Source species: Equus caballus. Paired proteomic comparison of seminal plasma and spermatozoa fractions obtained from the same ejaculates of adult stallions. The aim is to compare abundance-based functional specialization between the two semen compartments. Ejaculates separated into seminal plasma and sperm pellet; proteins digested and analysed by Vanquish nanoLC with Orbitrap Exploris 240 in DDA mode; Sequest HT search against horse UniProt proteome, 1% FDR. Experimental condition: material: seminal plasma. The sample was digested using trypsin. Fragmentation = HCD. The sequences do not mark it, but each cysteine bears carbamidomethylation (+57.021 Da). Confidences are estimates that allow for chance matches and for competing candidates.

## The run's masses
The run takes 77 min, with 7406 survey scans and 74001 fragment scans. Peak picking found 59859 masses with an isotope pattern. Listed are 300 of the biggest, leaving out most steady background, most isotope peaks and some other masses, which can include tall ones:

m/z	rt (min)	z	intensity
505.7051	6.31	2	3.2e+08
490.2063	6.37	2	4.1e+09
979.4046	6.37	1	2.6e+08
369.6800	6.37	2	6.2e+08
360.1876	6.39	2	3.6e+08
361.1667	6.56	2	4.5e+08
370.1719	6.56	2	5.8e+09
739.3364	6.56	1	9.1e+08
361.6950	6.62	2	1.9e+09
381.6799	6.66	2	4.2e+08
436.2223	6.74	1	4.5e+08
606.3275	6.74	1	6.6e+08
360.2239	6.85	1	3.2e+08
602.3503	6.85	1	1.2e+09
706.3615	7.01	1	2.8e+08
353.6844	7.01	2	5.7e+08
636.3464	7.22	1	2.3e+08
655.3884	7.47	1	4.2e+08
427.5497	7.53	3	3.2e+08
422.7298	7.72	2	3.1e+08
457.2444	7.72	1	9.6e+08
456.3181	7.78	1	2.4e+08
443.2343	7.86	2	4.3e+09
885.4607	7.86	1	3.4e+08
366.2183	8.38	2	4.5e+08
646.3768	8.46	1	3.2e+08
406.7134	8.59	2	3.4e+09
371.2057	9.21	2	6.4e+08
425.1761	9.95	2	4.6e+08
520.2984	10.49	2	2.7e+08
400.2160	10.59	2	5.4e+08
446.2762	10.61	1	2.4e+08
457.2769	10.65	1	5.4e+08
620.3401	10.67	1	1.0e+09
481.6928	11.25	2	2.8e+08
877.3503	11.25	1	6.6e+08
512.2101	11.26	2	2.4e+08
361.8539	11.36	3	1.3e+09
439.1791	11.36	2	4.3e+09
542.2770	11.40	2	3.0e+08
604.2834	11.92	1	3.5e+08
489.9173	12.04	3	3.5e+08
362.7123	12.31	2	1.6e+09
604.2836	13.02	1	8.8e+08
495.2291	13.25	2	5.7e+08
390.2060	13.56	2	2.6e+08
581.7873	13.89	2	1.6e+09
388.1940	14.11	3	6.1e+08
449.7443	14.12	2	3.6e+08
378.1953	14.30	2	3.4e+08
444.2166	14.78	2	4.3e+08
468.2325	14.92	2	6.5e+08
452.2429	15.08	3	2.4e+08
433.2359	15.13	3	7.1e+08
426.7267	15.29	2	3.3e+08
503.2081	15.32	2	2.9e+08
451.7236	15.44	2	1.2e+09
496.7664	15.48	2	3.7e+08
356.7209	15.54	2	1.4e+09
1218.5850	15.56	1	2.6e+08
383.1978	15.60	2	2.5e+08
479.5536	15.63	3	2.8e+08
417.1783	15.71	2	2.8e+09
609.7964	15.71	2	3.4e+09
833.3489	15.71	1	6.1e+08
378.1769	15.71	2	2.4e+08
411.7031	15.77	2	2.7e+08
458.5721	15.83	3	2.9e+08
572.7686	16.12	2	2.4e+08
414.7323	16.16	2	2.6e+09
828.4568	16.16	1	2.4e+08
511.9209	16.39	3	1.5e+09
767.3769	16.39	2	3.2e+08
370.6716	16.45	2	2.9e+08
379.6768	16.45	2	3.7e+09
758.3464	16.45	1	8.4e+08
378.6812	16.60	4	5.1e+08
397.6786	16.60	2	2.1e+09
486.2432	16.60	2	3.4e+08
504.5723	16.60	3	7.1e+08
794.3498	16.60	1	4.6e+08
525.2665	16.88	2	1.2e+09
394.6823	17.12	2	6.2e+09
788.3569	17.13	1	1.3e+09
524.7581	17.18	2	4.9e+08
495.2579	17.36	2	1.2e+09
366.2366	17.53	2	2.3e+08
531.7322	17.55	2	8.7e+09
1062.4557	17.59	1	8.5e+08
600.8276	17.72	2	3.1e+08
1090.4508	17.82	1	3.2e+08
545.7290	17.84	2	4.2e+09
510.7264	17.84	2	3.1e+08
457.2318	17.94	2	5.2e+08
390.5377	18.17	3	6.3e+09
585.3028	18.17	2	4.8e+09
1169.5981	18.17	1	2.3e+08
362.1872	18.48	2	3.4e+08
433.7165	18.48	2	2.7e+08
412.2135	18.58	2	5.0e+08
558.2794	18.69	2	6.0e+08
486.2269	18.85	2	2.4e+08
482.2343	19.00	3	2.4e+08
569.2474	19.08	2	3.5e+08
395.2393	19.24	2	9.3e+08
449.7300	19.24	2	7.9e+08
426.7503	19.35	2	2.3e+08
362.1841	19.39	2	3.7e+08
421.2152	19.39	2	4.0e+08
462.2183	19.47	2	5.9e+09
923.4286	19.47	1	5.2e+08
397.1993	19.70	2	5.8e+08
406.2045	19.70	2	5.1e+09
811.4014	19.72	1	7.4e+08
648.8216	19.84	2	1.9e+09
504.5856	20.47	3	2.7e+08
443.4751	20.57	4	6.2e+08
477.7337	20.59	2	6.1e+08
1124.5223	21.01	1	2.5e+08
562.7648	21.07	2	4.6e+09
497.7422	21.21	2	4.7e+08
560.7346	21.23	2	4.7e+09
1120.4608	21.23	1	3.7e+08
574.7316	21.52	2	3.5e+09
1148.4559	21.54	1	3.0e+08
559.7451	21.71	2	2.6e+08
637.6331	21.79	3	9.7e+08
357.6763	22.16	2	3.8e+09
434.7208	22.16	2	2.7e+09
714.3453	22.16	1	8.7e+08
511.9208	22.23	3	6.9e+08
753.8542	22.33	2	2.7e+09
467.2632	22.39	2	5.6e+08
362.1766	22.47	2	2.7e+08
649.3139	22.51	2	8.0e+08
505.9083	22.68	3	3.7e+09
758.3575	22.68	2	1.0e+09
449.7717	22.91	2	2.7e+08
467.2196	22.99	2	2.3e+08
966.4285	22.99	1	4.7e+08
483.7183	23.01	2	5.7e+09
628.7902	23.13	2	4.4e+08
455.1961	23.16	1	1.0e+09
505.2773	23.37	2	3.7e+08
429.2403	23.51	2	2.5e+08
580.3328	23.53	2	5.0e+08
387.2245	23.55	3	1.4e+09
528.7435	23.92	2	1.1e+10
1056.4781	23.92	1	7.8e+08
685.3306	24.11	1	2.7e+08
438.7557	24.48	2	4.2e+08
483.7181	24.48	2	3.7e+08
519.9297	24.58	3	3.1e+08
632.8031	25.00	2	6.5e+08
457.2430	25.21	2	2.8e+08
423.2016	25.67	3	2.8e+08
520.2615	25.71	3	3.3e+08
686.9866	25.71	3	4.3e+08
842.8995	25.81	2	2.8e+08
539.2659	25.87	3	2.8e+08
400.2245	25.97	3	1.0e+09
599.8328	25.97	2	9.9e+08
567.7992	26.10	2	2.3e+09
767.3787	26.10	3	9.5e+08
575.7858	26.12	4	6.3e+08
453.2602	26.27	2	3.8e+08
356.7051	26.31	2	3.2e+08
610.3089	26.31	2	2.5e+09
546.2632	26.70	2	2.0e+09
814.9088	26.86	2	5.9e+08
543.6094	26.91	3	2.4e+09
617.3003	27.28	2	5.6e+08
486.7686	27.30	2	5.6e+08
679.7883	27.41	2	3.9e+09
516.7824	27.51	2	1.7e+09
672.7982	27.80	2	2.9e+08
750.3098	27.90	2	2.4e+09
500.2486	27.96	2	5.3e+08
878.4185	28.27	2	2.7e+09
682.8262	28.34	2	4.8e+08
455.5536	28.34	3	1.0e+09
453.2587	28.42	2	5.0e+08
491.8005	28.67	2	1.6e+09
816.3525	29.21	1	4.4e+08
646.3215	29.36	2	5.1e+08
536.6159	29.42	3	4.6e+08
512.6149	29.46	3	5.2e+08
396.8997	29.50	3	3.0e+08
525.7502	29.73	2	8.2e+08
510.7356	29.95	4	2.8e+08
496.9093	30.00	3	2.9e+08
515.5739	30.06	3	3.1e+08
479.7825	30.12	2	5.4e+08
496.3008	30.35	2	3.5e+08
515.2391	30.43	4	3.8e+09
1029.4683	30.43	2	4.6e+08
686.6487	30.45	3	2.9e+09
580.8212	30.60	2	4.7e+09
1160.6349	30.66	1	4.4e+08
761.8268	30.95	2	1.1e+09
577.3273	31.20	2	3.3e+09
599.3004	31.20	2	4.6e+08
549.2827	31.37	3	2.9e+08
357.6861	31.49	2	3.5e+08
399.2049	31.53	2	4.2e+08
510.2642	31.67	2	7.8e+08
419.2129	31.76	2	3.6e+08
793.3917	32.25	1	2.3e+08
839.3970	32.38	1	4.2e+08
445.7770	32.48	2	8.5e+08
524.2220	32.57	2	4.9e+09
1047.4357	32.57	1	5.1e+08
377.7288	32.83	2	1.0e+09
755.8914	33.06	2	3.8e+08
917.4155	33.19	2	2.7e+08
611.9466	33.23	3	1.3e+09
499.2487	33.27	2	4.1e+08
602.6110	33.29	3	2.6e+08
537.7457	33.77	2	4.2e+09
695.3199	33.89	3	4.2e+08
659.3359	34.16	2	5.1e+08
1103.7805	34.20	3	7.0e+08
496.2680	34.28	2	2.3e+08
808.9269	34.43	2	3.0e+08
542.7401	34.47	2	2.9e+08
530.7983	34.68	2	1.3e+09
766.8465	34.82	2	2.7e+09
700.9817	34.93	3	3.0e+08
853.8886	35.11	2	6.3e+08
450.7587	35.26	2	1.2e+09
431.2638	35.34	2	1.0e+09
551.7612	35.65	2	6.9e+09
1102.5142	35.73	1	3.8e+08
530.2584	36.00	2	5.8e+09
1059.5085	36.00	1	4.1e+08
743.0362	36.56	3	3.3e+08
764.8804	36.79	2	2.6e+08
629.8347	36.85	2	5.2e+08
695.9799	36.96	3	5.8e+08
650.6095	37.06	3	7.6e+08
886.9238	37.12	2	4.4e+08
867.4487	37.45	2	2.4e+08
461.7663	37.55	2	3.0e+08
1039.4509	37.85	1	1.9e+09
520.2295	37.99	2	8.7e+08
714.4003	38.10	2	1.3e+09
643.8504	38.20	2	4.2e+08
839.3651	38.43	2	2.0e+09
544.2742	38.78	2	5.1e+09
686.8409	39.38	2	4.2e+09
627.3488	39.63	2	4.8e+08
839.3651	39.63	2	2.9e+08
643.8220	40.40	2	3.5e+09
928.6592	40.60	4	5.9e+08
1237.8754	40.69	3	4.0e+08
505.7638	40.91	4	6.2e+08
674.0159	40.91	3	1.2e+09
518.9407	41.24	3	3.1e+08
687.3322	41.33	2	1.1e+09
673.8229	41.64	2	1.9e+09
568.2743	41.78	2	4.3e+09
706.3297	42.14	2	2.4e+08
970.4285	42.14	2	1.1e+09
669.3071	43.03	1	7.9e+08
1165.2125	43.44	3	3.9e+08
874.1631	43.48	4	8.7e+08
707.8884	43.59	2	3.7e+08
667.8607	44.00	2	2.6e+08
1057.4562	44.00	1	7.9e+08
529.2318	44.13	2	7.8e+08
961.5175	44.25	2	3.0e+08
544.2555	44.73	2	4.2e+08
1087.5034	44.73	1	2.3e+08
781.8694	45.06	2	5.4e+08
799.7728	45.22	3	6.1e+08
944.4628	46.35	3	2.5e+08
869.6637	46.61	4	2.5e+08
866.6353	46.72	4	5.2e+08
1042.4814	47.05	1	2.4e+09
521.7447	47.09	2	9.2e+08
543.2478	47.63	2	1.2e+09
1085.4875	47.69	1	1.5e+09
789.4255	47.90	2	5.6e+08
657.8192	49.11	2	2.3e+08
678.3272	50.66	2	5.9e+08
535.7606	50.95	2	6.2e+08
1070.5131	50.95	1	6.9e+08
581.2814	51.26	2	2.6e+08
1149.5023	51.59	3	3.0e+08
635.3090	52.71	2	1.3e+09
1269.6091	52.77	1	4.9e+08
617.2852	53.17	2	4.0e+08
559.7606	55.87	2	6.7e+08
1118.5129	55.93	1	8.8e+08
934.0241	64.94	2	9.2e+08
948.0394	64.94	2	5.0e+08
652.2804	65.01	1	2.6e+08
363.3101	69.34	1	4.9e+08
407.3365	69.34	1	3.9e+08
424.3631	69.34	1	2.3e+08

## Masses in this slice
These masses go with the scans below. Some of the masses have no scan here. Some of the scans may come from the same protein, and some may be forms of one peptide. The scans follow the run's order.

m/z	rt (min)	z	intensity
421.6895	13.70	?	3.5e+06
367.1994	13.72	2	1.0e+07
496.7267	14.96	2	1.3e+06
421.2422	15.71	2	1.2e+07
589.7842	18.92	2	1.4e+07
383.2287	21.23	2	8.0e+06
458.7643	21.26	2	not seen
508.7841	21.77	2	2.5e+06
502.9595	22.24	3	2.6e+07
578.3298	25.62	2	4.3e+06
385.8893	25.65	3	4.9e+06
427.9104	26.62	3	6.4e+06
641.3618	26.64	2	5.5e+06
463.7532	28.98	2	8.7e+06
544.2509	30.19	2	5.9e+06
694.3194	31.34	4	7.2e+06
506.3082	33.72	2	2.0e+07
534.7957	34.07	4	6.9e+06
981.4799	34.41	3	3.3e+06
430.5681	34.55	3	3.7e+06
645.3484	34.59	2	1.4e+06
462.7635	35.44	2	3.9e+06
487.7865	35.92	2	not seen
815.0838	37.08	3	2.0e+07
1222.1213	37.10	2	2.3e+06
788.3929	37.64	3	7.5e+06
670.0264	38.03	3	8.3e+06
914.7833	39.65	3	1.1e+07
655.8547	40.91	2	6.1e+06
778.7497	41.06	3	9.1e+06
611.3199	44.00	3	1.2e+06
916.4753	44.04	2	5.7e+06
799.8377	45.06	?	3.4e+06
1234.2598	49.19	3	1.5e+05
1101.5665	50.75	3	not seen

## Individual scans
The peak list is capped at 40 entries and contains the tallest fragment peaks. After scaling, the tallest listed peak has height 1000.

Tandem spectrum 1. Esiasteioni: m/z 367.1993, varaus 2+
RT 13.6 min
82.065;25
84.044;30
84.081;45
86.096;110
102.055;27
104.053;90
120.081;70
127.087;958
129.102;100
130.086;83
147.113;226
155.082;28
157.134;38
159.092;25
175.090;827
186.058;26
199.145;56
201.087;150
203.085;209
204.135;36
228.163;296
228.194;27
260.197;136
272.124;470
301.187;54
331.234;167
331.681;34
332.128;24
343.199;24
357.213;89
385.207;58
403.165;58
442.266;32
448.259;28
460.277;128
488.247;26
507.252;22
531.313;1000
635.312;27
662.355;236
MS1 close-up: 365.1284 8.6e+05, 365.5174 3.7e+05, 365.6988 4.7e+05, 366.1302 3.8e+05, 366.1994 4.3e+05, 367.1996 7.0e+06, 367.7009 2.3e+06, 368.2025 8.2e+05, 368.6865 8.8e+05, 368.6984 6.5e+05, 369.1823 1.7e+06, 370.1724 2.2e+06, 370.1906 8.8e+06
What it could be:
1. AMAEAIK | 99%
Marked peaks: 147.11 [y1 +K], 260.20 [y2 +I], 331.23 [y3 +A], 460.28 [y4 +E], 531.31 [y5 +A], 662.36 [y6 +M], 331.68 [y6^2], 203.09 [b2 +AM], 403.17 [b4 +AE], 129.10 [y1-H2O], 130.09 [y1-NH3], 442.27 [y4-H2O], 175.09 [a2], 201.09 [internal-AE], 272.12 [internal-AEA], 332.13 [internal-MAE], 385.21 [internal-AEAI], 84.04 [immonium E-H2O], 84.08 [immonium K-NH3], 86.10 [immonium L/I], 102.06 [immonium E], 104.05 [immonium M]

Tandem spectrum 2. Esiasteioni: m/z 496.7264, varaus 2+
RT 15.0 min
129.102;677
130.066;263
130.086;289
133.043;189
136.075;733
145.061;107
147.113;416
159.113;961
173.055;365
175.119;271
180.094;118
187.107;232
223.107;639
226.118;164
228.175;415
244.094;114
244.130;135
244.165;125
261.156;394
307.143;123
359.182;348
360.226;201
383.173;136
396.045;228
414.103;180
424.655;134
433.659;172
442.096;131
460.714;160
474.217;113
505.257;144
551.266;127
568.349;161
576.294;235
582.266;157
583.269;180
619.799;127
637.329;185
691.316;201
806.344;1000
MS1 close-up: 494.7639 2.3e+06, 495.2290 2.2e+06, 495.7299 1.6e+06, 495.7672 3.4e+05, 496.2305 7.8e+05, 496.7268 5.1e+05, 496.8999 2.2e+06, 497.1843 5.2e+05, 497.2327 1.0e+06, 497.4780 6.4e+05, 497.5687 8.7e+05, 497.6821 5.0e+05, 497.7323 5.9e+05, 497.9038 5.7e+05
What it could be:
1. SVDDACAVR | 99%
Marked peaks: 175.12 [y1 +R], 505.26 [y4 +CAV], 576.29 [y5 +A], 691.32 [y6 +D], 806.34 [y7 +D], 187.11 [b2 +SV], 159.11 [a2], 133.04 [immonium C(cam)]

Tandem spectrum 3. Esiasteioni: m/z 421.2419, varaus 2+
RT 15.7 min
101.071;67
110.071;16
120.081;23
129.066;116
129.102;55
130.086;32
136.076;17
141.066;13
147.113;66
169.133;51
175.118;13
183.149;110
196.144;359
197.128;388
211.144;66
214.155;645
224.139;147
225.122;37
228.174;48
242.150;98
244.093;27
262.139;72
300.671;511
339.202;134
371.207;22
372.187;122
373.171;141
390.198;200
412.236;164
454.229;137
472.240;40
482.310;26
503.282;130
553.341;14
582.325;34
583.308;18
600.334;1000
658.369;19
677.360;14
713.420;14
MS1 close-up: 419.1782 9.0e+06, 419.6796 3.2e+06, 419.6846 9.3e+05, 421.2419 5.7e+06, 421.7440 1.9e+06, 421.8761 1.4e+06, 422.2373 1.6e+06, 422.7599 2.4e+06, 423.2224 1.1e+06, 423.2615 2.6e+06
What it could be:
1. QIPIQDK | 99%
Marked peaks: 147.11 [y1 +K], 262.14 [y2 +D], 390.20 [y3 +Q], 503.28 [y4 +I], 600.33 [y5 +P], 300.67 [y5^2], 713.42 [y6 +I], 242.15 [b2 +QI], 339.20 [b3 +P], 129.10 [y1-H2O], 130.09 [y1-NH3], 372.19 [y3-H2O], 373.17 [y3-NH3], 582.33 [y5-H2O], 583.31 [y5-NH3], 224.14 [b2-H2O], 225.12 [b2-NH3], 677.36 [b6-H2O], 101.07 [a1], 214.16 [a2], 412.24 [precursor-H2O^2], 183.15 [internal-IP-CO], 211.14 [internal-IP], 244.09 [internal-QD], 454.23 [internal-PIQD]

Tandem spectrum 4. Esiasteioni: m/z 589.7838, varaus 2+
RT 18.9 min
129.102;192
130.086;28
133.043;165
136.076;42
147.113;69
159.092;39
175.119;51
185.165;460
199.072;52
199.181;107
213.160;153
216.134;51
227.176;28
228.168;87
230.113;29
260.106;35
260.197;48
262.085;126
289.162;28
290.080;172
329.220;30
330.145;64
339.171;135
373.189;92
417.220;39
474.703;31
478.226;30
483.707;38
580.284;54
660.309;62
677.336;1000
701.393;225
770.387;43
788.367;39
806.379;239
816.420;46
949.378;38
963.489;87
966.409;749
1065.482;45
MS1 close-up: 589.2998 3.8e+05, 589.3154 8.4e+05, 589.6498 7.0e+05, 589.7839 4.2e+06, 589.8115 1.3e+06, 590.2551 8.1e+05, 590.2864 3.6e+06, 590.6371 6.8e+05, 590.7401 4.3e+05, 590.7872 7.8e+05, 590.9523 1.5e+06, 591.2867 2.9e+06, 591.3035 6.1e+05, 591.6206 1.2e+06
What it could be:
1. LVCEPYQNR | 99%
Marked peaks: 175.12 [y1 +R], 289.16 [y2 +N], 417.22 [y3 +Q], 580.28 [y4 +Y], 677.34 [y5 +P], 339.17 [y5^2], 806.38 [y6 +E], 966.41 [y7 +C], 483.71 [y7^2], 1065.48 [y8 +V], 213.16 [b2 +LV], 373.19 [b3 +C], 660.31 [y5-NH3], 788.37 [y6-H2O], 949.38 [y7-NH3], 474.70 [y7-H2O^2], 185.17 [a2], 260.11 [internal-VC], 262.09 [internal-CE-CO], 290.08 [internal-CE], 133.04 [immonium C(cam)], 136.08 [immonium Y]
Probably co-isolated: SKFDPSLTQR (2+), giving 216.13 [b2], 478.23 [b4], 701.39 [y6], 816.42 [y7], 963.49 [y8]

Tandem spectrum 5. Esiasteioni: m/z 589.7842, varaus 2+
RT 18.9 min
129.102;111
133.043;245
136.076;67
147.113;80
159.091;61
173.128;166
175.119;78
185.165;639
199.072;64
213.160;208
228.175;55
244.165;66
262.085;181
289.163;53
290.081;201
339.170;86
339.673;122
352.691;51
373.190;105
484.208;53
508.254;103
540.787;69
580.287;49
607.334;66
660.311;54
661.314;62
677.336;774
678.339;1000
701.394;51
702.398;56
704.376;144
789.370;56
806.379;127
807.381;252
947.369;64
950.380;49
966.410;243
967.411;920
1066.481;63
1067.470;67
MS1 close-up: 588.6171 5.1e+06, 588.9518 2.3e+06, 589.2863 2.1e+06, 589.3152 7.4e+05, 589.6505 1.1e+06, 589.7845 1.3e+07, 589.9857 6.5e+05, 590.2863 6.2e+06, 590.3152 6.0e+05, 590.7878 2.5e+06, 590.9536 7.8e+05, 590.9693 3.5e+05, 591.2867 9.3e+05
Same precursor as scan 4 and at about the same time. The peaks in common include scan 4's b3, y1, y2, y4, y5, y5^2, y6 and y7.
What it could be:
1. LVCEPYQNR | 99%
Marked peaks: 175.12 [y1 +R], 289.16 [y2 +N], 580.29 [y4 +YQ], 677.34 [y5 +P], 339.17 [y5^2], 806.38 [y6 +E], 966.41 [y7 +C], 213.16 [b2 +LV], 373.19 [b3 +C], 660.31 [y5-NH3], 185.17 [a2], 133.04 [immonium C(cam)], 136.08 [immonium Y]

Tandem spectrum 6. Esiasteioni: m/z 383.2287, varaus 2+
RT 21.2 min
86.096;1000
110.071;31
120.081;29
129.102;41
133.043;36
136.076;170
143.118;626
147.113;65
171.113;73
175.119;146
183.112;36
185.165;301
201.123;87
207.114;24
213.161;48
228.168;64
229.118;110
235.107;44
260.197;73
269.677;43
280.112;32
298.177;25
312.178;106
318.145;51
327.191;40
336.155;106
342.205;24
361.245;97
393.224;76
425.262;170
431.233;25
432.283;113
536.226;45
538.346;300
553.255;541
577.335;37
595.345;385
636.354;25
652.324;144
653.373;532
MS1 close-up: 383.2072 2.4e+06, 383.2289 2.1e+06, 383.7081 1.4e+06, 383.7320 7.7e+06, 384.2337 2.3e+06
What it could be:
1. GIYATLK | 85%
Marked peaks: 147.11 [y1 +K], 260.20 [y2 +L], 361.25 [y3 +T], 432.28 [y4 +A], 595.35 [y5 +Y], 298.18 [y5^2], 171.11 [b2 +GI], 129.10 [y1-H2O], 577.34 [y5-H2O], 143.12 [a2], 207.11 [internal-YA-CO], 235.11 [internal-YA], 318.15 [internal-YAT-H2O], 336.16 [internal-YAT], 86.10 [immonium L/I], 136.08 [immonium Y]

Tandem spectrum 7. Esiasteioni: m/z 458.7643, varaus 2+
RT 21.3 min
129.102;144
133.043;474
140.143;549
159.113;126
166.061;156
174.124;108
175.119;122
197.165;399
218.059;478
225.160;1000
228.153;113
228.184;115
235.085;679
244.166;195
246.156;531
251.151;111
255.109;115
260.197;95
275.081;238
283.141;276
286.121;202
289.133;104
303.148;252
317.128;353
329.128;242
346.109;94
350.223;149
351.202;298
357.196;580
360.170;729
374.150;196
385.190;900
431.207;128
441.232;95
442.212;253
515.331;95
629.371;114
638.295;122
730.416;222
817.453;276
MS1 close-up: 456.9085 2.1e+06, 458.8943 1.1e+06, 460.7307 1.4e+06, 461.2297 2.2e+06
What it could be:
1. VSTNLNLR | 90%
Marked peaks: 175.12 [y1 +R], 515.33 [y4 +LNL], 629.37 [y5 +N], 730.42 [y6 +T], 817.45 [y7 +S], 357.20 [y6-NH3^2], 159.11 [a2]

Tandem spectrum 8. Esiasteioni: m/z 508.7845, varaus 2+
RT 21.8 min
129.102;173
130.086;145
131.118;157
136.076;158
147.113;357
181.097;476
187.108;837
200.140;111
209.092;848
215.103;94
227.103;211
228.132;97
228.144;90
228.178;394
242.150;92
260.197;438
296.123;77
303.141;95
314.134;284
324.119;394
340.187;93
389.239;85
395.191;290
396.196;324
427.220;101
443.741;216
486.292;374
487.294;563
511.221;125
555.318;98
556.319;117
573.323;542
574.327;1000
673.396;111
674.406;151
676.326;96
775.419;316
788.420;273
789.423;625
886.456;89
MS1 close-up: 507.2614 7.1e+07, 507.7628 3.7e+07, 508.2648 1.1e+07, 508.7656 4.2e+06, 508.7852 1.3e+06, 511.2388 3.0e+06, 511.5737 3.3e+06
What it could be:
1. LQSEVAELK | 90%
Marked peaks: 147.11 [y1 +K], 260.20 [y2 +L], 389.24 [y3 +E], 775.42 [y7], 242.15 [b2 +LQ], 129.10 [y1-H2O], 130.09 [y1-NH3], 886.46 [y8-NH3]

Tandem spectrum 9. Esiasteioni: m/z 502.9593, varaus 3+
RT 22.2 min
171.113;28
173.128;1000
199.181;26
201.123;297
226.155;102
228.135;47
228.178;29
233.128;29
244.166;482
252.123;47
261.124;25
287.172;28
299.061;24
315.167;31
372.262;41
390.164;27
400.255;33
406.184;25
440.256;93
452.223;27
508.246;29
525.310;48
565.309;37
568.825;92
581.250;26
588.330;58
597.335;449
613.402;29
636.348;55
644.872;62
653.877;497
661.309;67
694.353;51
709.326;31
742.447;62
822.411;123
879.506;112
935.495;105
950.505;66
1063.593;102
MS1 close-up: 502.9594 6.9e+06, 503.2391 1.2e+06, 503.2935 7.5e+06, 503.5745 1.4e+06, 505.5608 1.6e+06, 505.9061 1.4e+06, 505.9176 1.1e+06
What it could be:
1. SLLGSGIHEQLKPK | 99%
Marked peaks: 244.17 [y2 +PK], 372.26 [y3 +K], 613.40 [y5 +QL], 742.45 [y6 +E], 879.51 [y7 +H], 440.26 [y7^2], 525.31 [y9^2 +GI], 568.83 [y10^2 +S], 597.34 [y11^2 +G], 653.88 [y12^2 +L], 201.12 [b2 +SL], 226.16 [y2-H2O], 588.33 [y11-H2O^2], 644.87 [y12-H2O^2], 173.13 [a2], 171.11 [internal-LG], 315.17 [internal-LGSG]

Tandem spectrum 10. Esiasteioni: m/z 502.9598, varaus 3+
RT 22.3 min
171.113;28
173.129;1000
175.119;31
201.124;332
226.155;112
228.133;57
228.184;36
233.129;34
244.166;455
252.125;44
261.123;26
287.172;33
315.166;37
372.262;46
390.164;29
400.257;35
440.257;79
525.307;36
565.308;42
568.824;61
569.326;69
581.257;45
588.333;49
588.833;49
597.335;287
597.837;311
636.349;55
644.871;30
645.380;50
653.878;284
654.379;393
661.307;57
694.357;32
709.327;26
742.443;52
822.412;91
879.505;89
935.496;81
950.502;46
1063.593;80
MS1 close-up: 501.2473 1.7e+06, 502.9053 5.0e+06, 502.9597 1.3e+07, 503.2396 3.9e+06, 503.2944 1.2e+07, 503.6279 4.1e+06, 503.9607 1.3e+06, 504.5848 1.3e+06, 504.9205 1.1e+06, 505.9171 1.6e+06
The same precursor as scan 9 and at about the same time. The peaks in common include scan 9's y3, y6, y7, y7^2, y9^2, y10^2, y11^2 and y12^2.
What it could be:
1. SLLGSGIHEQLKPK | 99%
Marked peaks: 244.17 [y2 +PK], 372.26 [y3 +K], 742.44 [y6 +EQL], 879.51 [y7 +H], 440.26 [y7^2], 525.31 [y9^2 +GI], 568.82 [y10^2 +S], 597.34 [y11^2 +G], 653.88 [y12^2 +L], 201.12 [b2 +SL], 226.16 [y2-H2O], 588.33 [y11-H2O^2], 644.87 [y12-H2O^2], 173.13 [a2], 171.11 [internal-LG], 315.17 [internal-LGSG], 569.33 [y10^2 13C], 588.83 [y11-H2O^2 13C], 597.84 [y11^2 13C], 654.38 [y12^2 13C]

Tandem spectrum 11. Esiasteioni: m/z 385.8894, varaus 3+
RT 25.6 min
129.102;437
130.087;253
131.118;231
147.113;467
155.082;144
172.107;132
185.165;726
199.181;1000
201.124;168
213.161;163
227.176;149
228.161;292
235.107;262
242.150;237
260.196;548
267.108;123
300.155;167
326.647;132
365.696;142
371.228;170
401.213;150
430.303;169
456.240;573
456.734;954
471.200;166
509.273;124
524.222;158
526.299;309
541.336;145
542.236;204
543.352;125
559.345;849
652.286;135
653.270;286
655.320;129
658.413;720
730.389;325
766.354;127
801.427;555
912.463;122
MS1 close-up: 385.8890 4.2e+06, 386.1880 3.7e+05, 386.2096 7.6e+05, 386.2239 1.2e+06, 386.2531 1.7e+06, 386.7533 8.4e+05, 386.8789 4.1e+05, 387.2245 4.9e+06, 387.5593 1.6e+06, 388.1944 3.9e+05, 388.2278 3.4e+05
What it could be:
1. LLQAGFHELK | 99%
Marked peaks: 147.11 [y1 +K], 260.20 [y2 +L], 526.30 [y4 +HE], 730.39 [y6 +GF], 365.70 [y6^2], 801.43 [y7 +A], 401.21 [y7^2], 227.18 [b2 +LL], 129.10 [y1-H2O], 130.09 [y1-NH3], 371.23 [y3-H2O], 509.27 [y4-NH3], 912.46 [y8-NH3], 456.24 [y8-H2O^2], 456.73 [y8-NH3^2], 199.18 [a2], 242.15 [internal-LQ], 267.11 [internal-HE], 471.20 [internal-GFHE]

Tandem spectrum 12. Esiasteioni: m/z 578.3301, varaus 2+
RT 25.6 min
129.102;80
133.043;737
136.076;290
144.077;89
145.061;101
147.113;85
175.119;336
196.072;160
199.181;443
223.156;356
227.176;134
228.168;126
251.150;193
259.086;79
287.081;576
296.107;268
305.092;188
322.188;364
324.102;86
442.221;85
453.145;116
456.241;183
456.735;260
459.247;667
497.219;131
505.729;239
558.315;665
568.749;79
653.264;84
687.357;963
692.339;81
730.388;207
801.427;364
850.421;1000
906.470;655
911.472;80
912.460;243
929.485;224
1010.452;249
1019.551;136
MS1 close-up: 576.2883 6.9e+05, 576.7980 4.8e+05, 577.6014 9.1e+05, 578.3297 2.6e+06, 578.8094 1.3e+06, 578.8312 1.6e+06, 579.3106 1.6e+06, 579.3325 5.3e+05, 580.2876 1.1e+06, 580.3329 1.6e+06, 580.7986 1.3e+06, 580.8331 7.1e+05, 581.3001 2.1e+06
Same neutral mass as scan 11, at another charge and at about the same time. The peaks in common include that scan's b2, y1, y6 and y7.
What it could be:
1. LLQAGFHELK | 90%
Marked peaks: 147.11 [y1 +K], 730.39 [y6], 801.43 [y7 +A], 929.49 [y8 +Q], 227.18 [b2 +LL], 129.10 [y1-H2O], 911.47 [y8-H2O], 912.46 [y8-NH3], 456.24 [y8-H2O^2], 456.74 [y8-NH3^2], 199.18 [a2]

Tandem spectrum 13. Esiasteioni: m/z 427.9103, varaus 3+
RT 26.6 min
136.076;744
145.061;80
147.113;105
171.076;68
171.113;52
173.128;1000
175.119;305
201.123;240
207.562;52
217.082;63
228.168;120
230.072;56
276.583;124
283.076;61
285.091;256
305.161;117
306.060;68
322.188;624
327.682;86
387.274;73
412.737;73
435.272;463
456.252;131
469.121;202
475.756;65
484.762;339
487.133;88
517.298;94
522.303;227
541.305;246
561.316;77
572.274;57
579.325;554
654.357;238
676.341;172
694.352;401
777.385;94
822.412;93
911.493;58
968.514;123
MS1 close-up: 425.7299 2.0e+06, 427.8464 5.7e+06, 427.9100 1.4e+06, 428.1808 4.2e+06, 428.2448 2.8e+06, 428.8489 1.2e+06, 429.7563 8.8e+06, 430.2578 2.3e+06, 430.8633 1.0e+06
Against scan 9, the neutral mass is about 225.15 Da lighter. Recurring here: scan 9's b2. Shifted by that mass, divided by the ion's charge: scan 9's y3 to 147.11 (y1 here), y6 to 517.30 (y4 here), y7 to 654.36 (y5 here), y7^2 to 327.68 (y5^2 here), y9^2 to 412.74 (y7^2 here).
What it could be:
1. SLLGSGIHEQLK | 99%
Marked peaks: 147.11 [y1 +K], 517.30 [y4 +EQL], 654.36 [y5 +H], 327.68 [y5^2], 412.74 [y7^2 +GI], 911.49 [y8 +S], 456.25 [y8^2], 968.51 [y9 +G], 484.76 [y9^2], 541.31 [y10^2 +L], 201.12 [b2 +SL], 475.76 [y9-H2O^2], 173.13 [a2]

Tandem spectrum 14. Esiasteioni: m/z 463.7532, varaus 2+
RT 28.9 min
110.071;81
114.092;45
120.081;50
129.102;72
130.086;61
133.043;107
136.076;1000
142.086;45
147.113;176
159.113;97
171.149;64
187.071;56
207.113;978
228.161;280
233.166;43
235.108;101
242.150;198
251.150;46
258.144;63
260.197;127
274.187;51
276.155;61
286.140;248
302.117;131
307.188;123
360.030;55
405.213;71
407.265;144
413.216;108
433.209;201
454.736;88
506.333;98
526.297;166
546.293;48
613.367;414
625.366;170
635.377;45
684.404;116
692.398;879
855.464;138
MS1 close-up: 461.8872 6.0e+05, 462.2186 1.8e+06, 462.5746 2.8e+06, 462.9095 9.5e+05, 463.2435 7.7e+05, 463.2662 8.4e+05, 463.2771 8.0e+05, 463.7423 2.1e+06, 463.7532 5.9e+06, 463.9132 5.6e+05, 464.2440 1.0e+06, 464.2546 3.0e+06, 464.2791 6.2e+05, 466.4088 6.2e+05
What it could be:
1. AYGEVFIK | 99%
Marked peaks: 147.11 [y1 +K], 260.20 [y2 +I], 407.27 [y3 +F], 506.33 [y4 +V], 635.38 [y5 +E], 692.40 [y6 +G], 855.46 [y7 +Y], 235.11 [b2 +AY], 129.10 [y1-H2O], 130.09 [y1-NH3], 207.11 [a2], 187.07 [internal-GE], 286.14 [internal-GEV], 433.21 [internal-GEVF], 120.08 [immonium F], 136.08 [immonium Y]

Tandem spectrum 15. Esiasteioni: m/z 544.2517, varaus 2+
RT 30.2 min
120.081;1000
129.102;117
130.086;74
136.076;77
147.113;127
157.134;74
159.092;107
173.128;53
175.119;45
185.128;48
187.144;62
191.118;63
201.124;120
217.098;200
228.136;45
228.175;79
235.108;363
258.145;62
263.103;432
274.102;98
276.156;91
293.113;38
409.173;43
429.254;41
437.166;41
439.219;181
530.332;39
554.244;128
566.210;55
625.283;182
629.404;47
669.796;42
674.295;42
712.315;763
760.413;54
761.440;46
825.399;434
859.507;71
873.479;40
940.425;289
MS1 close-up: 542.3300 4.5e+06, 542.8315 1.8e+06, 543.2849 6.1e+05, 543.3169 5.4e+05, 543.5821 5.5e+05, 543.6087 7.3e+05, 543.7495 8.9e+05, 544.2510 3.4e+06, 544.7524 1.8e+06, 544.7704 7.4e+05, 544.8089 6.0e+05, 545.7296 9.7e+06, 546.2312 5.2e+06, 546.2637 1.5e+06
What it could be:
1. FDISADYEK | 99%
Marked peaks: 147.11 [y1 +K], 276.16 [y2 +E], 439.22 [y3 +Y], 554.24 [y4 +D], 625.28 [y5 +A], 712.32 [y6 +S], 825.40 [y7 +I], 940.43 [y8 +D], 263.10 [b2 +FD], 129.10 [y1-H2O], 130.09 [y1-NH3], 258.15 [y2-H2O], 235.11 [a2], 173.13 [internal-IS-CO], 201.12 [internal-IS], 274.10 [internal-SAD], 293.11 [internal-YE], 437.17 [internal-SADY], 120.08 [immonium F], 136.08 [immonium Y]

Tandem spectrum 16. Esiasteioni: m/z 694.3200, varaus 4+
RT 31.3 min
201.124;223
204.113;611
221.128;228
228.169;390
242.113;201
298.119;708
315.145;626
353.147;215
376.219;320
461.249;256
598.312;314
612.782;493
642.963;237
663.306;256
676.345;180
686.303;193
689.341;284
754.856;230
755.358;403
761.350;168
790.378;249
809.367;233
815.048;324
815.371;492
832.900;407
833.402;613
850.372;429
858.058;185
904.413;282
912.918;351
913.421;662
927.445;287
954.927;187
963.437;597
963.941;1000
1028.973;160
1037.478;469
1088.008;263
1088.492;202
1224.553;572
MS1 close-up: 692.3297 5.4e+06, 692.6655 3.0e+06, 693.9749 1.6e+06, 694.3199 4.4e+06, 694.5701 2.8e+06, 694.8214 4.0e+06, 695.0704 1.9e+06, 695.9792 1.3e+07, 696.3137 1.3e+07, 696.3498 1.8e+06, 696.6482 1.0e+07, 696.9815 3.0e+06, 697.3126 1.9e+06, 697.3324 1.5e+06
What it could be:
1. WQQGTTFTCGVMHEALHNHYTQK | 90%
Marked peaks: 376.22 [y3 +TQK], 676.35 [y5 +HY], 790.38 [y6 +N], 927.45 [y7 +H], 689.34 [y11^2], 754.86 [y12^2 +M], 832.90 [y14^2 +GV], 912.92 [y15^2 +C], 963.44 [y16^2 +T], 315.15 [b2 +WQ], 904.41 [y15-NH3^2], 954.93 [y16-NH3^2], 298.12 [b2-NH3], 755.36 [y12^2 13C], 833.40 [y14^2 13C], 913.42 [y15^2 13C], 963.94 [y16^2 13C]

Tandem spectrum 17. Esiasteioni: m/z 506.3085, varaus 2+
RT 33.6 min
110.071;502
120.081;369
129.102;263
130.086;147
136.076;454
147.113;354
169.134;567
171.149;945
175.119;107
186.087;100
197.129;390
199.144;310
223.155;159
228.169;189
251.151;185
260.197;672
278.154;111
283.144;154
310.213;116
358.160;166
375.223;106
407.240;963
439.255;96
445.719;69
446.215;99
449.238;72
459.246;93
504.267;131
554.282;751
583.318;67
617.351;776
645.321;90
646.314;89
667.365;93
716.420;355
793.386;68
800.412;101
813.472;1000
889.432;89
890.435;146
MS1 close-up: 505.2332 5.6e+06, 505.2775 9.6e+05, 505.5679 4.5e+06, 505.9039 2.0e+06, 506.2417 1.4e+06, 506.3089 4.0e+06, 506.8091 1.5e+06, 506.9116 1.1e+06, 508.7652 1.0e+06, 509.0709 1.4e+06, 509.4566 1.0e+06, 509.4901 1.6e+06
What it could be:
1. VVPVLEDIK | 99%
Marked peaks: 147.11 [y1 +K], 260.20 [y2 +I], 375.22 [y3 +D], 504.27 [y4 +E], 617.35 [y5 +L], 716.42 [y6 +V], 813.47 [y7 +P], 407.24 [y7^2], 199.14 [b2 +VV], 129.10 [y1-H2O], 130.09 [y1-NH3], 171.15 [a2], 169.13 [internal-VP-CO], 197.13 [internal-VP], 310.21 [internal-PVL], 358.16 [internal-LED], 439.26 [internal-PVLE], 554.28 [internal-PVLED], 667.37 [internal-PVLEDI]

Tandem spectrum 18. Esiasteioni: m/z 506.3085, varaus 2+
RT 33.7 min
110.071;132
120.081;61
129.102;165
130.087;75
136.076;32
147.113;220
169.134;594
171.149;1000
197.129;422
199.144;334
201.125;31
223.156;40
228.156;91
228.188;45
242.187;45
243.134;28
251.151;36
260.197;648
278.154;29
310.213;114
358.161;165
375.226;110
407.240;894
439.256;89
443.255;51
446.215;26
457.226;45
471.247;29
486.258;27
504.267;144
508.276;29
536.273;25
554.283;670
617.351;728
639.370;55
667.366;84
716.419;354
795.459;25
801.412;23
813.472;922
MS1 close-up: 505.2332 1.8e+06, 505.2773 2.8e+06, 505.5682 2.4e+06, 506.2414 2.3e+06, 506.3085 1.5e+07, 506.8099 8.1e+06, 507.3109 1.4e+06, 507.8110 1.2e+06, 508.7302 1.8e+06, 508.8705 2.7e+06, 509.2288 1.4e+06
Same precursor as scan 17 and at about the same time. Recurring here: that scan's y1, y2, y3, y4, y5, y6, y7 and y7^2.
What it could be:
1. VVPVLEDIK | 99%
Marked peaks: 147.11 [y1 +K], 260.20 [y2 +I], 375.23 [y3 +D], 504.27 [y4 +E], 617.35 [y5 +L], 716.42 [y6 +V], 813.47 [y7 +P], 407.24 [y7^2], 199.14 [b2 +VV], 129.10 [y1-H2O], 130.09 [y1-NH3], 242.19 [y2-H2O], 486.26 [y4-H2O], 795.46 [y7-H2O], 171.15 [a2], 169.13 [internal-VP-CO], 197.13 [internal-VP], 243.13 [internal-LE], 310.21 [internal-PVL], 358.16 [internal-LED], 439.26 [internal-PVLE], 457.23 [internal-VLED], 471.25 [internal-LEDI], 554.28 [internal-PVLED], 667.37 [internal-PVLEDI]

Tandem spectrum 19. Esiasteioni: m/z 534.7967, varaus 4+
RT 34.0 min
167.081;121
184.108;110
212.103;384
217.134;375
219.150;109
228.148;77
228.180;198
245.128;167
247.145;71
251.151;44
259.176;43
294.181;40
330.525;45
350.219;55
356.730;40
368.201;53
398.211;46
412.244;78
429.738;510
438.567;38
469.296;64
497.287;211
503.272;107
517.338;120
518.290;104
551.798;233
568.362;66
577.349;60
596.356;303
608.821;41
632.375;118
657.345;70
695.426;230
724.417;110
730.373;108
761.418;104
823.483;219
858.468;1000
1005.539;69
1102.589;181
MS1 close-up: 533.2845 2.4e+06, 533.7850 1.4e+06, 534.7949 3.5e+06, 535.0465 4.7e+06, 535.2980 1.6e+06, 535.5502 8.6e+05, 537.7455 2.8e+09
What it could be:
1. VFLHVVQPNPFPEDTLRK | 99%
Marked peaks: 259.18 [y4^2], 632.38 [y5 +D], 761.42 [y6 +E], 858.47 [y7 +P], 429.74 [y7^2], 1005.54 [y8 +F], 503.27 [y8^2], 1102.59 [y9 +P], 551.80 [y9^2], 368.20 [y9^3], 608.82 [y10^2 +N], 657.35 [y11^2 +P], 438.57 [y11^3], 247.15 [b2 +VF], 497.29 [b4 +LH], 596.36 [b5 +V], 695.43 [b6 +V], 823.48 [b7 +Q], 412.24 [b7^2], 219.15 [a2], 469.30 [a4], 568.36 [a5], 184.11 [internal-PN-CO], 212.10 [internal-PN], 217.13 [internal-PF-CO], 245.13 [internal-PF], 251.15 [internal-LH], 350.22 [internal-LHV]

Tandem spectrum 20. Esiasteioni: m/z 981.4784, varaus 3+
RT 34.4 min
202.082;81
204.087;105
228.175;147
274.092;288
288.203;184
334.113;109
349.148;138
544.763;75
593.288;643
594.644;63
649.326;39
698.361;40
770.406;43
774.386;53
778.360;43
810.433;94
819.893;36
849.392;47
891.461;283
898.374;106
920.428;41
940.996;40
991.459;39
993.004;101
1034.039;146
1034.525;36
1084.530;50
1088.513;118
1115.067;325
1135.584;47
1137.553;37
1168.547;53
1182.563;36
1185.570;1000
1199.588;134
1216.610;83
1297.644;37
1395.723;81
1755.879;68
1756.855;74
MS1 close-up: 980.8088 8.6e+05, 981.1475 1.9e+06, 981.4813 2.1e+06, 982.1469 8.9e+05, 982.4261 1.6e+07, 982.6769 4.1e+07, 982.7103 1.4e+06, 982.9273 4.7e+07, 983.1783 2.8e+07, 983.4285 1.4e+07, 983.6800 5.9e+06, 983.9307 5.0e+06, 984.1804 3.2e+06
What it could be:
1. VKGDLEQSLNDPVCTVPPAAATCNDIR at M+2 | 90%
Marked peaks: 288.20 [y2 +IR], 778.36 [y6], 849.39 [y7 +A], 920.43 [y8 +A], 991.46 [y9 +A], 1088.51 [y10 +P], 544.76 [y10^2], 1185.57 [y11 +P], 593.29 [y11^2], 228.18 [b2 +VK], 770.41 [b7], 1199.59 [b11], 1395.72 [b13 +PV], 698.36 [b13^2], 1755.88 [b16 +CTV], 1168.55 [y11-NH3], 1182.56 [b11-NH3], 819.89 [b15-H2O^2]

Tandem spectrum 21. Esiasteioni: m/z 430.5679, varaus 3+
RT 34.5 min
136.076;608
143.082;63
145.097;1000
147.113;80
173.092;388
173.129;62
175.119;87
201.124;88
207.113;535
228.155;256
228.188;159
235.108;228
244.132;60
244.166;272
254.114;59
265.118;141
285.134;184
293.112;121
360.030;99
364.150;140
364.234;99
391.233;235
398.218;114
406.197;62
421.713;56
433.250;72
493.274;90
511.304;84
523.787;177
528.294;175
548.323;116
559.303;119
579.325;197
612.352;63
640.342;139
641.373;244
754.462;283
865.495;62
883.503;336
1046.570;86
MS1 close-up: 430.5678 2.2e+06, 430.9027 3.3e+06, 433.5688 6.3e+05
What it could be:
1. TAAYELLHFPK | 99%
Marked peaks: 147.11 [y1 +K], 244.17 [y2 +P], 391.23 [y3 +F], 528.29 [y4 +H], 641.37 [y5 +L], 754.46 [y6 +L], 883.50 [y7 +E], 1046.57 [y8 +Y], 523.79 [y8^2], 559.30 [y9^2 +A], 173.09 [b2 +TA], 244.13 [b3 +A], 865.50 [y7-H2O], 433.25 [y7-H2O^2], 145.10 [a2], 143.08 [internal-AA], 207.11 [internal-AY-CO], 235.11 [internal-AY], 265.12 [internal-YE-CO], 285.13 [internal-HF], 293.11 [internal-YE], 364.15 [internal-AYE], 364.23 [internal-LLH], 398.22 [internal-LHF], 406.20 [internal-YEL], 493.27 [internal-ELLH], 511.30 [internal-LLHF], 136.08 [immonium Y]

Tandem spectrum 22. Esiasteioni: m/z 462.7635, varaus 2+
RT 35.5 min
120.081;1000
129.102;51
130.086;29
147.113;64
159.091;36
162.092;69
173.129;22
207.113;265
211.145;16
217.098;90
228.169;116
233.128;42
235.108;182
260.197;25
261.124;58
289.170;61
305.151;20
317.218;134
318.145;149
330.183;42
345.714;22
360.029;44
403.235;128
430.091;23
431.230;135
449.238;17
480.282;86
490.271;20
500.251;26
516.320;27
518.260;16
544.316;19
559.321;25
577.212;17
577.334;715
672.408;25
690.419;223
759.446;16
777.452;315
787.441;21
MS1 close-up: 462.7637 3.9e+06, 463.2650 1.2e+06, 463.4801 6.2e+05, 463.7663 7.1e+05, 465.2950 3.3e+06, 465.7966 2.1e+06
What it could be:
1. FSLPYGIK | 99%
Marked peaks: 147.11 [y1 +K], 260.20 [y2 +I], 317.22 [y3 +G], 480.28 [y4 +Y], 577.33 [y5 +P], 289.17 [y5^2], 690.42 [y6 +L], 345.71 [y6^2], 777.45 [y7 +S], 235.11 [b2 +FS], 129.10 [y1-H2O], 130.09 [y1-NH3], 759.45 [y7-H2O], 217.10 [b2-H2O], 330.18 [b3-H2O], 207.11 [a2], 211.15 [internal-LP], 233.13 [internal-PY-CO], 261.12 [internal-PY], 318.15 [internal-PYG], 431.23 [internal-LPYG], 120.08 [immonium F]

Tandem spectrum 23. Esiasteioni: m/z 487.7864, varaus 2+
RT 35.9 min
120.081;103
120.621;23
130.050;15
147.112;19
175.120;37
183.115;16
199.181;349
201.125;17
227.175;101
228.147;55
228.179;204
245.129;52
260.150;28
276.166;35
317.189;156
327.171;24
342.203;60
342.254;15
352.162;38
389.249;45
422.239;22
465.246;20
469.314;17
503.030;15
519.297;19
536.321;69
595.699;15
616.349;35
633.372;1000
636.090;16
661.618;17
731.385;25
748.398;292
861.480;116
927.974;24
What it could be:
1. ILDPFITR | 99%
Marked peaks: 175.12 [y1 +R], 276.17 [y2 +T], 389.25 [y3 +I], 536.32 [y4 +F], 633.37 [y5 +P], 317.19 [y5^2], 748.40 [y6 +D], 861.48 [y7 +L], 227.18 [b2 +IL], 342.20 [b3 +D], 519.30 [y4-NH3], 260.15 [y4-NH3^2], 616.35 [y5-NH3], 422.24 [y7-H2O^2], 199.18 [a2], 245.13 [internal-PF], 120.08 [immonium F]

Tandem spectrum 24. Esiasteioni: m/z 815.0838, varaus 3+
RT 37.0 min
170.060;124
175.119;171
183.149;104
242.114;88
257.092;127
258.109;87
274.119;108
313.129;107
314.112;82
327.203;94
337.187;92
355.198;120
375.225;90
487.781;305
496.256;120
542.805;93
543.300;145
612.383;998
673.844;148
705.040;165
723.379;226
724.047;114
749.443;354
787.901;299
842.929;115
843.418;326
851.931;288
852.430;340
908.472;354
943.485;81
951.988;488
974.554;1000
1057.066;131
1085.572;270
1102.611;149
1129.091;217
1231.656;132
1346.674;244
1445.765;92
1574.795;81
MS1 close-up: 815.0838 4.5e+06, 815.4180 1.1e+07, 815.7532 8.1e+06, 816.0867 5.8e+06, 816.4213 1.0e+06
What it could be:
1. WSGPLSLQEVDEQPQHPLQVR | 99%
Marked peaks: 175.12 [y1 +R], 612.38 [y5], 749.44 [y6 +H], 375.23 [y6^2], 974.55 [y8 +PQ], 487.78 [y8^2], 1102.61 [y9 +Q], 1231.66 [y10 +E], 1346.67 [y11 +D], 673.84 [y11^2], 723.38 [y12^2 +V], 1574.80 [y13 +E], 787.90 [y13^2], 851.93 [y14^2 +Q], 908.47 [y15^2 +L], 951.99 [y16^2 +S], 1057.07 [y18^2 +PL], 705.04 [y18^3], 1085.57 [y19^2 +G], 724.05 [y19^3], 1129.09 [y20^2 +S], 274.12 [b2 +WS], 543.30 [y9-NH3^2], 842.93 [y14-H2O^2], 843.42 [y14-NH3^2], 313.13 [b3-H2O], 852.43 [b8-NH3], 242.11 [internal-SGP], 258.11 [internal-QE], 355.20 [internal-SGPL]

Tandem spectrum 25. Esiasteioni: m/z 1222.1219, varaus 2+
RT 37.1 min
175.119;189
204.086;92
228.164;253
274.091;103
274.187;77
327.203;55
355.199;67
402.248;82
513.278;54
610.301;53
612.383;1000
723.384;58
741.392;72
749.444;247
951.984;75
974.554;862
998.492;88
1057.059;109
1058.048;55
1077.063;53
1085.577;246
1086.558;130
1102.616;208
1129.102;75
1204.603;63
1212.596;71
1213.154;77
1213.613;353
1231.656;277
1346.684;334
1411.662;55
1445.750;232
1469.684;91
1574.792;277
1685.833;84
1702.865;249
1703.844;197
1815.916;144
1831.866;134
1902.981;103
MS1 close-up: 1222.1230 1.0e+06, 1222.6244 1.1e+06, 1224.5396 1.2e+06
The same neutral mass as scan 24, in a different charge state and at about the same time. Recurring here: that scan's y10, y11, y12^2, y13, y16^2, y18^2, y19^2 and y20^2.
What it could be:
1. WSGPLSLQEVDEQPQHPLQVR | 99%
Marked peaks: 175.12 [y1 +R], 274.19 [y2 +V], 402.25 [y3 +Q], 612.38 [y5 +PL], 749.44 [y6 +H], 974.55 [y8 +PQ], 1102.62 [y9 +Q], 1231.66 [y10 +E], 1346.68 [y11 +D], 1445.75 [y12 +V], 723.38 [y12^2], 1574.79 [y13 +E], 1702.87 [y14 +Q], 1815.92 [y15 +L], 1902.98 [y16 +S], 951.98 [y16^2], 1057.06 [y18^2 +PL], 1085.58 [y19^2 +G], 1129.10 [y20^2 +S], 741.39 [b7], 998.49 [b9 +QE], 1212.60 [b11 +VD], 1469.68 [b13 +EQ], 1831.87 [b16 +PQH], 1685.83 [y14-NH3], 1077.06 [y19-NH3^2], 610.30 [b6-H2O], 1213.61 [precursor-NH3^2], 355.20 [internal-SGPL]

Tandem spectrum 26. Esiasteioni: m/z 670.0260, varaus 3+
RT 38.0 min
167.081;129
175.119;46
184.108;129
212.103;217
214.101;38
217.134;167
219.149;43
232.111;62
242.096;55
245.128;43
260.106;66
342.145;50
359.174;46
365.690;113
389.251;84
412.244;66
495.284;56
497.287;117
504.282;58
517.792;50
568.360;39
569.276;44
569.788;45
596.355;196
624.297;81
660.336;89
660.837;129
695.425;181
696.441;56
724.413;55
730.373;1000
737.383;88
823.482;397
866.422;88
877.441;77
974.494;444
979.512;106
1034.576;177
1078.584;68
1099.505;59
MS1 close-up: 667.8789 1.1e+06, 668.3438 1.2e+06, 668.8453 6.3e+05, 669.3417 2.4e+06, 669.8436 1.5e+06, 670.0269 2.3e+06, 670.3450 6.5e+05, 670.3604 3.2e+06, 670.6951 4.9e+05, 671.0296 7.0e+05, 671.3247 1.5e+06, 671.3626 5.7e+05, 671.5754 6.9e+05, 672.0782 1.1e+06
Relative to scan 19, the neutral mass is about 128.10 Da lighter. Shared peaks include that scan's b4, b5, b6, b7 and b7^2. Shifted by that mass, divided by the ion's charge: that scan's y5 to 504.28 (y4 here), y7 to 730.37 (y6 here), y7^2 to 365.69 (y6^2 here), y8 to 877.44 (y7 here), y9 to 974.49 (y8 here).
What it could be:
1. VFLHVVQPNPFPEDTLR | 99%
Marked peaks: 175.12 [y1 +R], 389.25 [y3 +TL], 504.28 [y4 +D], 730.37 [y6 +PE], 365.69 [y6^2], 877.44 [y7 +F], 974.49 [y8 +P], 497.29 [b4], 596.36 [b5 +V], 695.43 [b6 +V], 823.48 [b7 +Q], 412.24 [b7^2], 1034.58 [b9 +PN], 517.79 [b9^2], 219.15 [a2], 568.36 [a5], 184.11 [internal-PN-CO], 212.10 [internal-PN], 217.13 [internal-PF-CO], 245.13 [internal-PF]
Probably co-isolated: QMVLELSENFK (2+), giving 260.11 [b2], 359.17 [b3], 624.30 [y5], 737.38 [y6], 866.42 [y7], 979.51 [y8], 1078.58 [y9]

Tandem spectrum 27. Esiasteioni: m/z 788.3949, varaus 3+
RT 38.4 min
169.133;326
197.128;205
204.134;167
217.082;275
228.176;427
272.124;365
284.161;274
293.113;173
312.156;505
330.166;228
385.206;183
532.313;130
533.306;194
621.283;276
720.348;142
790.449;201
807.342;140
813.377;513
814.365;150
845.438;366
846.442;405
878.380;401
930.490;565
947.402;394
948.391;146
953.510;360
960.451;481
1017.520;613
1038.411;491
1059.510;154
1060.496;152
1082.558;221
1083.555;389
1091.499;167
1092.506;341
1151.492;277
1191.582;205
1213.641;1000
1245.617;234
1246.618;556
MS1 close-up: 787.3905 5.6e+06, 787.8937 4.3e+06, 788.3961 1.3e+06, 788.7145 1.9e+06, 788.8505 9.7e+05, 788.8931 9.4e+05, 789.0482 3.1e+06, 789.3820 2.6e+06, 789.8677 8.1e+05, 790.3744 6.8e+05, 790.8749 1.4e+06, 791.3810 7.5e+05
What it could be: unassigned

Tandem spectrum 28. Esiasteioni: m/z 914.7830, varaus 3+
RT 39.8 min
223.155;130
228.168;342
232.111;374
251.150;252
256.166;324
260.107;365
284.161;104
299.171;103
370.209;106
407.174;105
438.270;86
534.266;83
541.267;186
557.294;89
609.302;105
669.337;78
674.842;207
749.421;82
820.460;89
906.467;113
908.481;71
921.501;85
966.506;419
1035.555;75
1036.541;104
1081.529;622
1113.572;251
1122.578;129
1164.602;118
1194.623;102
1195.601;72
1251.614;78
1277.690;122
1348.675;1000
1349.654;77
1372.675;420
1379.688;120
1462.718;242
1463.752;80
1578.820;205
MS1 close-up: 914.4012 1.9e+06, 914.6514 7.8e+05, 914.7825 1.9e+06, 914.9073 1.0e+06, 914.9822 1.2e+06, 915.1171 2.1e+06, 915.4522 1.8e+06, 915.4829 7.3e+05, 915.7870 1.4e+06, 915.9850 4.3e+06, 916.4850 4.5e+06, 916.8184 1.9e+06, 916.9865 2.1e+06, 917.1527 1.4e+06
What it could be:
1. TSLSQLDYNNNLGQLPSLDEHIDR | 60%
Marked peaks: 669.34 [y5], 1081.53 [y9], 541.27 [y9^2], 1194.62 [y10 +L], 1379.69 [y12 +GQ], 284.16 [b3-H2O]
Probably co-isolated: HLDSVLQQLQTEVYR (2+), giving 251.15 [b2], 908.48 [y7], 1036.54 [y8], 1164.60 [y9], 1277.69 [y10], 1578.82 [y13]

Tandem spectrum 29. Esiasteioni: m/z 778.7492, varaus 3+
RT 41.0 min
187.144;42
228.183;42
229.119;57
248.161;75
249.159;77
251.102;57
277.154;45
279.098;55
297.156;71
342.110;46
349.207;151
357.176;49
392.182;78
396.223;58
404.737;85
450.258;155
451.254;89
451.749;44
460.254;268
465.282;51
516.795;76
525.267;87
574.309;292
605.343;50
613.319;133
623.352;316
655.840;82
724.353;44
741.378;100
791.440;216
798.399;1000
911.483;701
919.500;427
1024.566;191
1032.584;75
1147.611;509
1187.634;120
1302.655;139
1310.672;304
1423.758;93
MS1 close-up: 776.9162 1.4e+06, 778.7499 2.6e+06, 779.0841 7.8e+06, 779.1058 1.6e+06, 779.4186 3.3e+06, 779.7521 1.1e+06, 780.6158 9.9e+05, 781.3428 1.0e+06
What it could be:
1. TLLHGTPAQIDYILGQYTTTK | 99%
Marked peaks: 248.16 [y2 +TK], 349.21 [y3 +T], 450.26 [y4 +T], 613.32 [y5 +Y], 741.38 [y6 +Q], 798.40 [y7 +G], 911.48 [y8 +L], 1024.57 [y9 +I], 1187.63 [y10 +Y], 1302.66 [y11 +D], 465.28 [b4], 623.35 [b6 +GT], 791.44 [b8 +PA], 396.22 [b8^2], 919.50 [b9 +Q], 460.25 [b9^2], 1032.58 [b10 +I], 516.80 [b10^2], 1147.61 [b11 +D], 574.31 [b11^2], 1310.67 [b12 +Y], 655.84 [b12^2], 1423.76 [b13 +I], 724.35 [y6-NH3], 605.34 [b6-H2O], 187.14 [a2], 229.12 [internal-ID], 249.16 [internal-YI-CO], 251.10 [internal-DY-CO], 277.15 [internal-YI], 279.10 [internal-DY], 297.16 [internal-PAQ], 357.18 [internal-QID], 392.18 [internal-IDY], 525.27 [internal-PAQID]

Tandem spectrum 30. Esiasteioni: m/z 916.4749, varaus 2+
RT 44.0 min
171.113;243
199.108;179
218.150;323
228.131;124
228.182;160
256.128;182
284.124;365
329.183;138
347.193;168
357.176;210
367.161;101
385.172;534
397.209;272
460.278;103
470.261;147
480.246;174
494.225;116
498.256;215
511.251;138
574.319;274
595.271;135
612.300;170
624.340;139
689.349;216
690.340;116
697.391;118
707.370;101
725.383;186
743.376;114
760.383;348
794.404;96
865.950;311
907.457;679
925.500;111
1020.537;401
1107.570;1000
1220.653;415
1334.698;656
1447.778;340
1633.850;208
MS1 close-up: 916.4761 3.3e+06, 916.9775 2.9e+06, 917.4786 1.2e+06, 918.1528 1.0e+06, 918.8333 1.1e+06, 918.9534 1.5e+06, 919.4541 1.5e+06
What it could be:
1. TPGELNLSLFADNLEAK | 99%
Marked peaks: 218.15 [y2 +AK], 347.19 [y3 +E], 460.28 [y4 +L], 574.32 [y5 +N], 689.35 [y6 +D], 760.38 [y7 +A], 907.46 [y8 +F], 1020.54 [y9 +L], 1107.57 [y10 +S], 1220.65 [y11 +L], 1334.70 [y12 +N], 1447.78 [y13 +L], 1633.85 [y15 +GE], 865.95 [y16^2 +P], 199.11 [b2 +TP], 256.13 [b3 +G], 385.17 [b4 +E], 498.26 [b5 +L], 612.30 [b6 +N], 725.38 [b7 +L], 925.50 [b9 +SL], 329.18 [y3-H2O], 367.16 [b4-H2O], 480.25 [b5-H2O], 595.27 [b6-NH3], 707.37 [b7-H2O], 794.40 [b8-H2O], 171.11 [a2], 228.13 [a3], 357.18 [a4], 470.26 [a5], 697.39 [a7], 284.12 [internal-PGE], 397.21 [internal-PGEL], 511.25 [internal-PGELN], 624.34 [internal-PGELNL]

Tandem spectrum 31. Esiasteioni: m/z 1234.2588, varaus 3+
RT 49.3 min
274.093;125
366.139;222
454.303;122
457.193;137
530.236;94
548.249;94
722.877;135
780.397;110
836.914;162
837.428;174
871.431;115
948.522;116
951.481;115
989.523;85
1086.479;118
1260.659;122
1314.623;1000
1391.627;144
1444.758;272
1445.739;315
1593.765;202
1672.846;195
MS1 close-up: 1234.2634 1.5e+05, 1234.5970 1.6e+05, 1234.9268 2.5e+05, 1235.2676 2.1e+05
What it could be:
1. GGGGFTAPVGGPDGTVPMPM(ox)PMPMPSPNTPFSYPLPK at M+1 | 20%
2. GGGGFTAPVGGPDGTVPM(ox)PMPMPMPSPNTPFSYPLPK at M+1 | 20%
3. GGGGFTAPVGGPDGTVPMPMPM(ox)PMPSPNTPFSYPLPK at M+1 | 10%
The doubt is over which residue is modified.
Marked peaks, taking the likeliest candidate: 454.30 [y4], 948.52 [y8], 1260.66 [y11 +PNT], 1444.76 [y13 +PS], 722.88 [y13^2], 1672.85 [y15 +PM], 836.91 [y15^2], 548.25 [b7], 530.24 [b7-H2O], 457.19 [internal-PMPM]

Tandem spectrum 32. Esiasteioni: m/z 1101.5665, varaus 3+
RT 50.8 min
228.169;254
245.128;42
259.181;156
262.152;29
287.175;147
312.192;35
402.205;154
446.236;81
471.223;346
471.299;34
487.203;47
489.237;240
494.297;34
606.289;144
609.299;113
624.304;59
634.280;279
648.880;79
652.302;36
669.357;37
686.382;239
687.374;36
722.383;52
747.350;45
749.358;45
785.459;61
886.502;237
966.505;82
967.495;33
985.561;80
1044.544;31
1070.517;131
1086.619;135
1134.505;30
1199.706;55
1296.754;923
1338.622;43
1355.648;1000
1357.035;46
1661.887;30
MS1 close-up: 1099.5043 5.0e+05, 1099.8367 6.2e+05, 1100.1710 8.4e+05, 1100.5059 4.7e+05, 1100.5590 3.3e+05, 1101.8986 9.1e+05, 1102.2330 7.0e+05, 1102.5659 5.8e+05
What it could be: unidentified

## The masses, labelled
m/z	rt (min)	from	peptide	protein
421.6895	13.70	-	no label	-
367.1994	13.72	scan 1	AMAEAIK	PROM1
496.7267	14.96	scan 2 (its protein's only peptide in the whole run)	SVDDACAVR	PTTG1IP2 (rests on one peptide)
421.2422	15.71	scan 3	QIPIQDK	PROM1
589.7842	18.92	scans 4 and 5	LVCEPYQNR	PROM1
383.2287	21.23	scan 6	GIYATLK	PROM1
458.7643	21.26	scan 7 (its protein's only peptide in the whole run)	VSTNLNLR	SMPDL3A (rests on one peptide)
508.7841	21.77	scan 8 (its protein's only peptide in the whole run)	LQSEVAELK	IST1 (rests on one peptide)
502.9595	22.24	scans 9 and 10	SLLGSGIHEQLKPK	PROM1
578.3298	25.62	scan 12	LLQAGFHELK	DNPEP
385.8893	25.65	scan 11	LLQAGFHELK	DNPEP
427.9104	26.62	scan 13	SLLGSGIHEQLK	PROM1
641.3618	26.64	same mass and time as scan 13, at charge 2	SLLGSGIHEQLK	PROM1
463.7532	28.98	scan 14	AYGEVFIK	CRP
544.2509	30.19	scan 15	FDISADYEK	PROM1
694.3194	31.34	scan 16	WQQGTTFTCGVMHEALHNHYTQK	IGHC1
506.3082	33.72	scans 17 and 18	VVPVLEDIK	PROM1
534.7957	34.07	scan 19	VFLHVVQPNPFPEDTLRK	PROM1
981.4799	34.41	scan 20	VKGDLEQSLNDPVCTVPPAAATCNDIR at M+2	PROM1
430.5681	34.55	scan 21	TAAYELLHFPK	ST3GAL6
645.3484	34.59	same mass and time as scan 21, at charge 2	TAAYELLHFPK	ST3GAL6
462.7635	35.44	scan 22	FSLPYGIK	ST3GAL6
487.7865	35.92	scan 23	ILDPFITR	ST3GAL6
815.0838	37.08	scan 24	WSGPLSLQEVDEQPQHPLQVR	PEBP1
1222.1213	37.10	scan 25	WSGPLSLQEVDEQPQHPLQVR	PEBP1
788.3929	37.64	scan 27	no label	-
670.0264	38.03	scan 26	VFLHVVQPNPFPEDTLR	PROM1
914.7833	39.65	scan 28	TSLSQLDYNNNLGQLPSLDEHIDR (uncertain)	PROM1, if the peptide is right
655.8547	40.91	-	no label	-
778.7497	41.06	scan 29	TLLHGTPAQIDYILGQYTTTK	PROM1
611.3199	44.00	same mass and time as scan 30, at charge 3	TPGELNLSLFADNLEAK	PROM1
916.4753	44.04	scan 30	TPGELNLSLFADNLEAK	PROM1
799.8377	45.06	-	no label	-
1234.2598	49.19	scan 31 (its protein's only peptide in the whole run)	GGGGFTAPVGGPDGTVPMPM(ox)PMPMPSPNTPFSYPLPK at M+1 (only a guess)	IST1, if the peptide is right (rests on one peptide)
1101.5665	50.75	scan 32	no label	-

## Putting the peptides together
- Scans 1, 3, 4, 5, 6, 9, 10, 13, 15, 17, 18, 19, 20, 26, 29 and 30: 13 peptides of Prominin 1 (PROM1, A0A9L0RQ25). These scans cover residues 61-78, 84-92, 194-214, 226-255, 285-311, 390-396, 505-513, 559-565 and 633-649 of its 831 residues. Scan 28 may belong here too.
- Scans 21, 22 and 23: 3 peptides of Type 2 lactosamine alpha-2,3-sialyltransferase (ST3GAL6, A0A3Q2I9S2). These scans cover residues 394-401 and 541-559 of its 644 residues.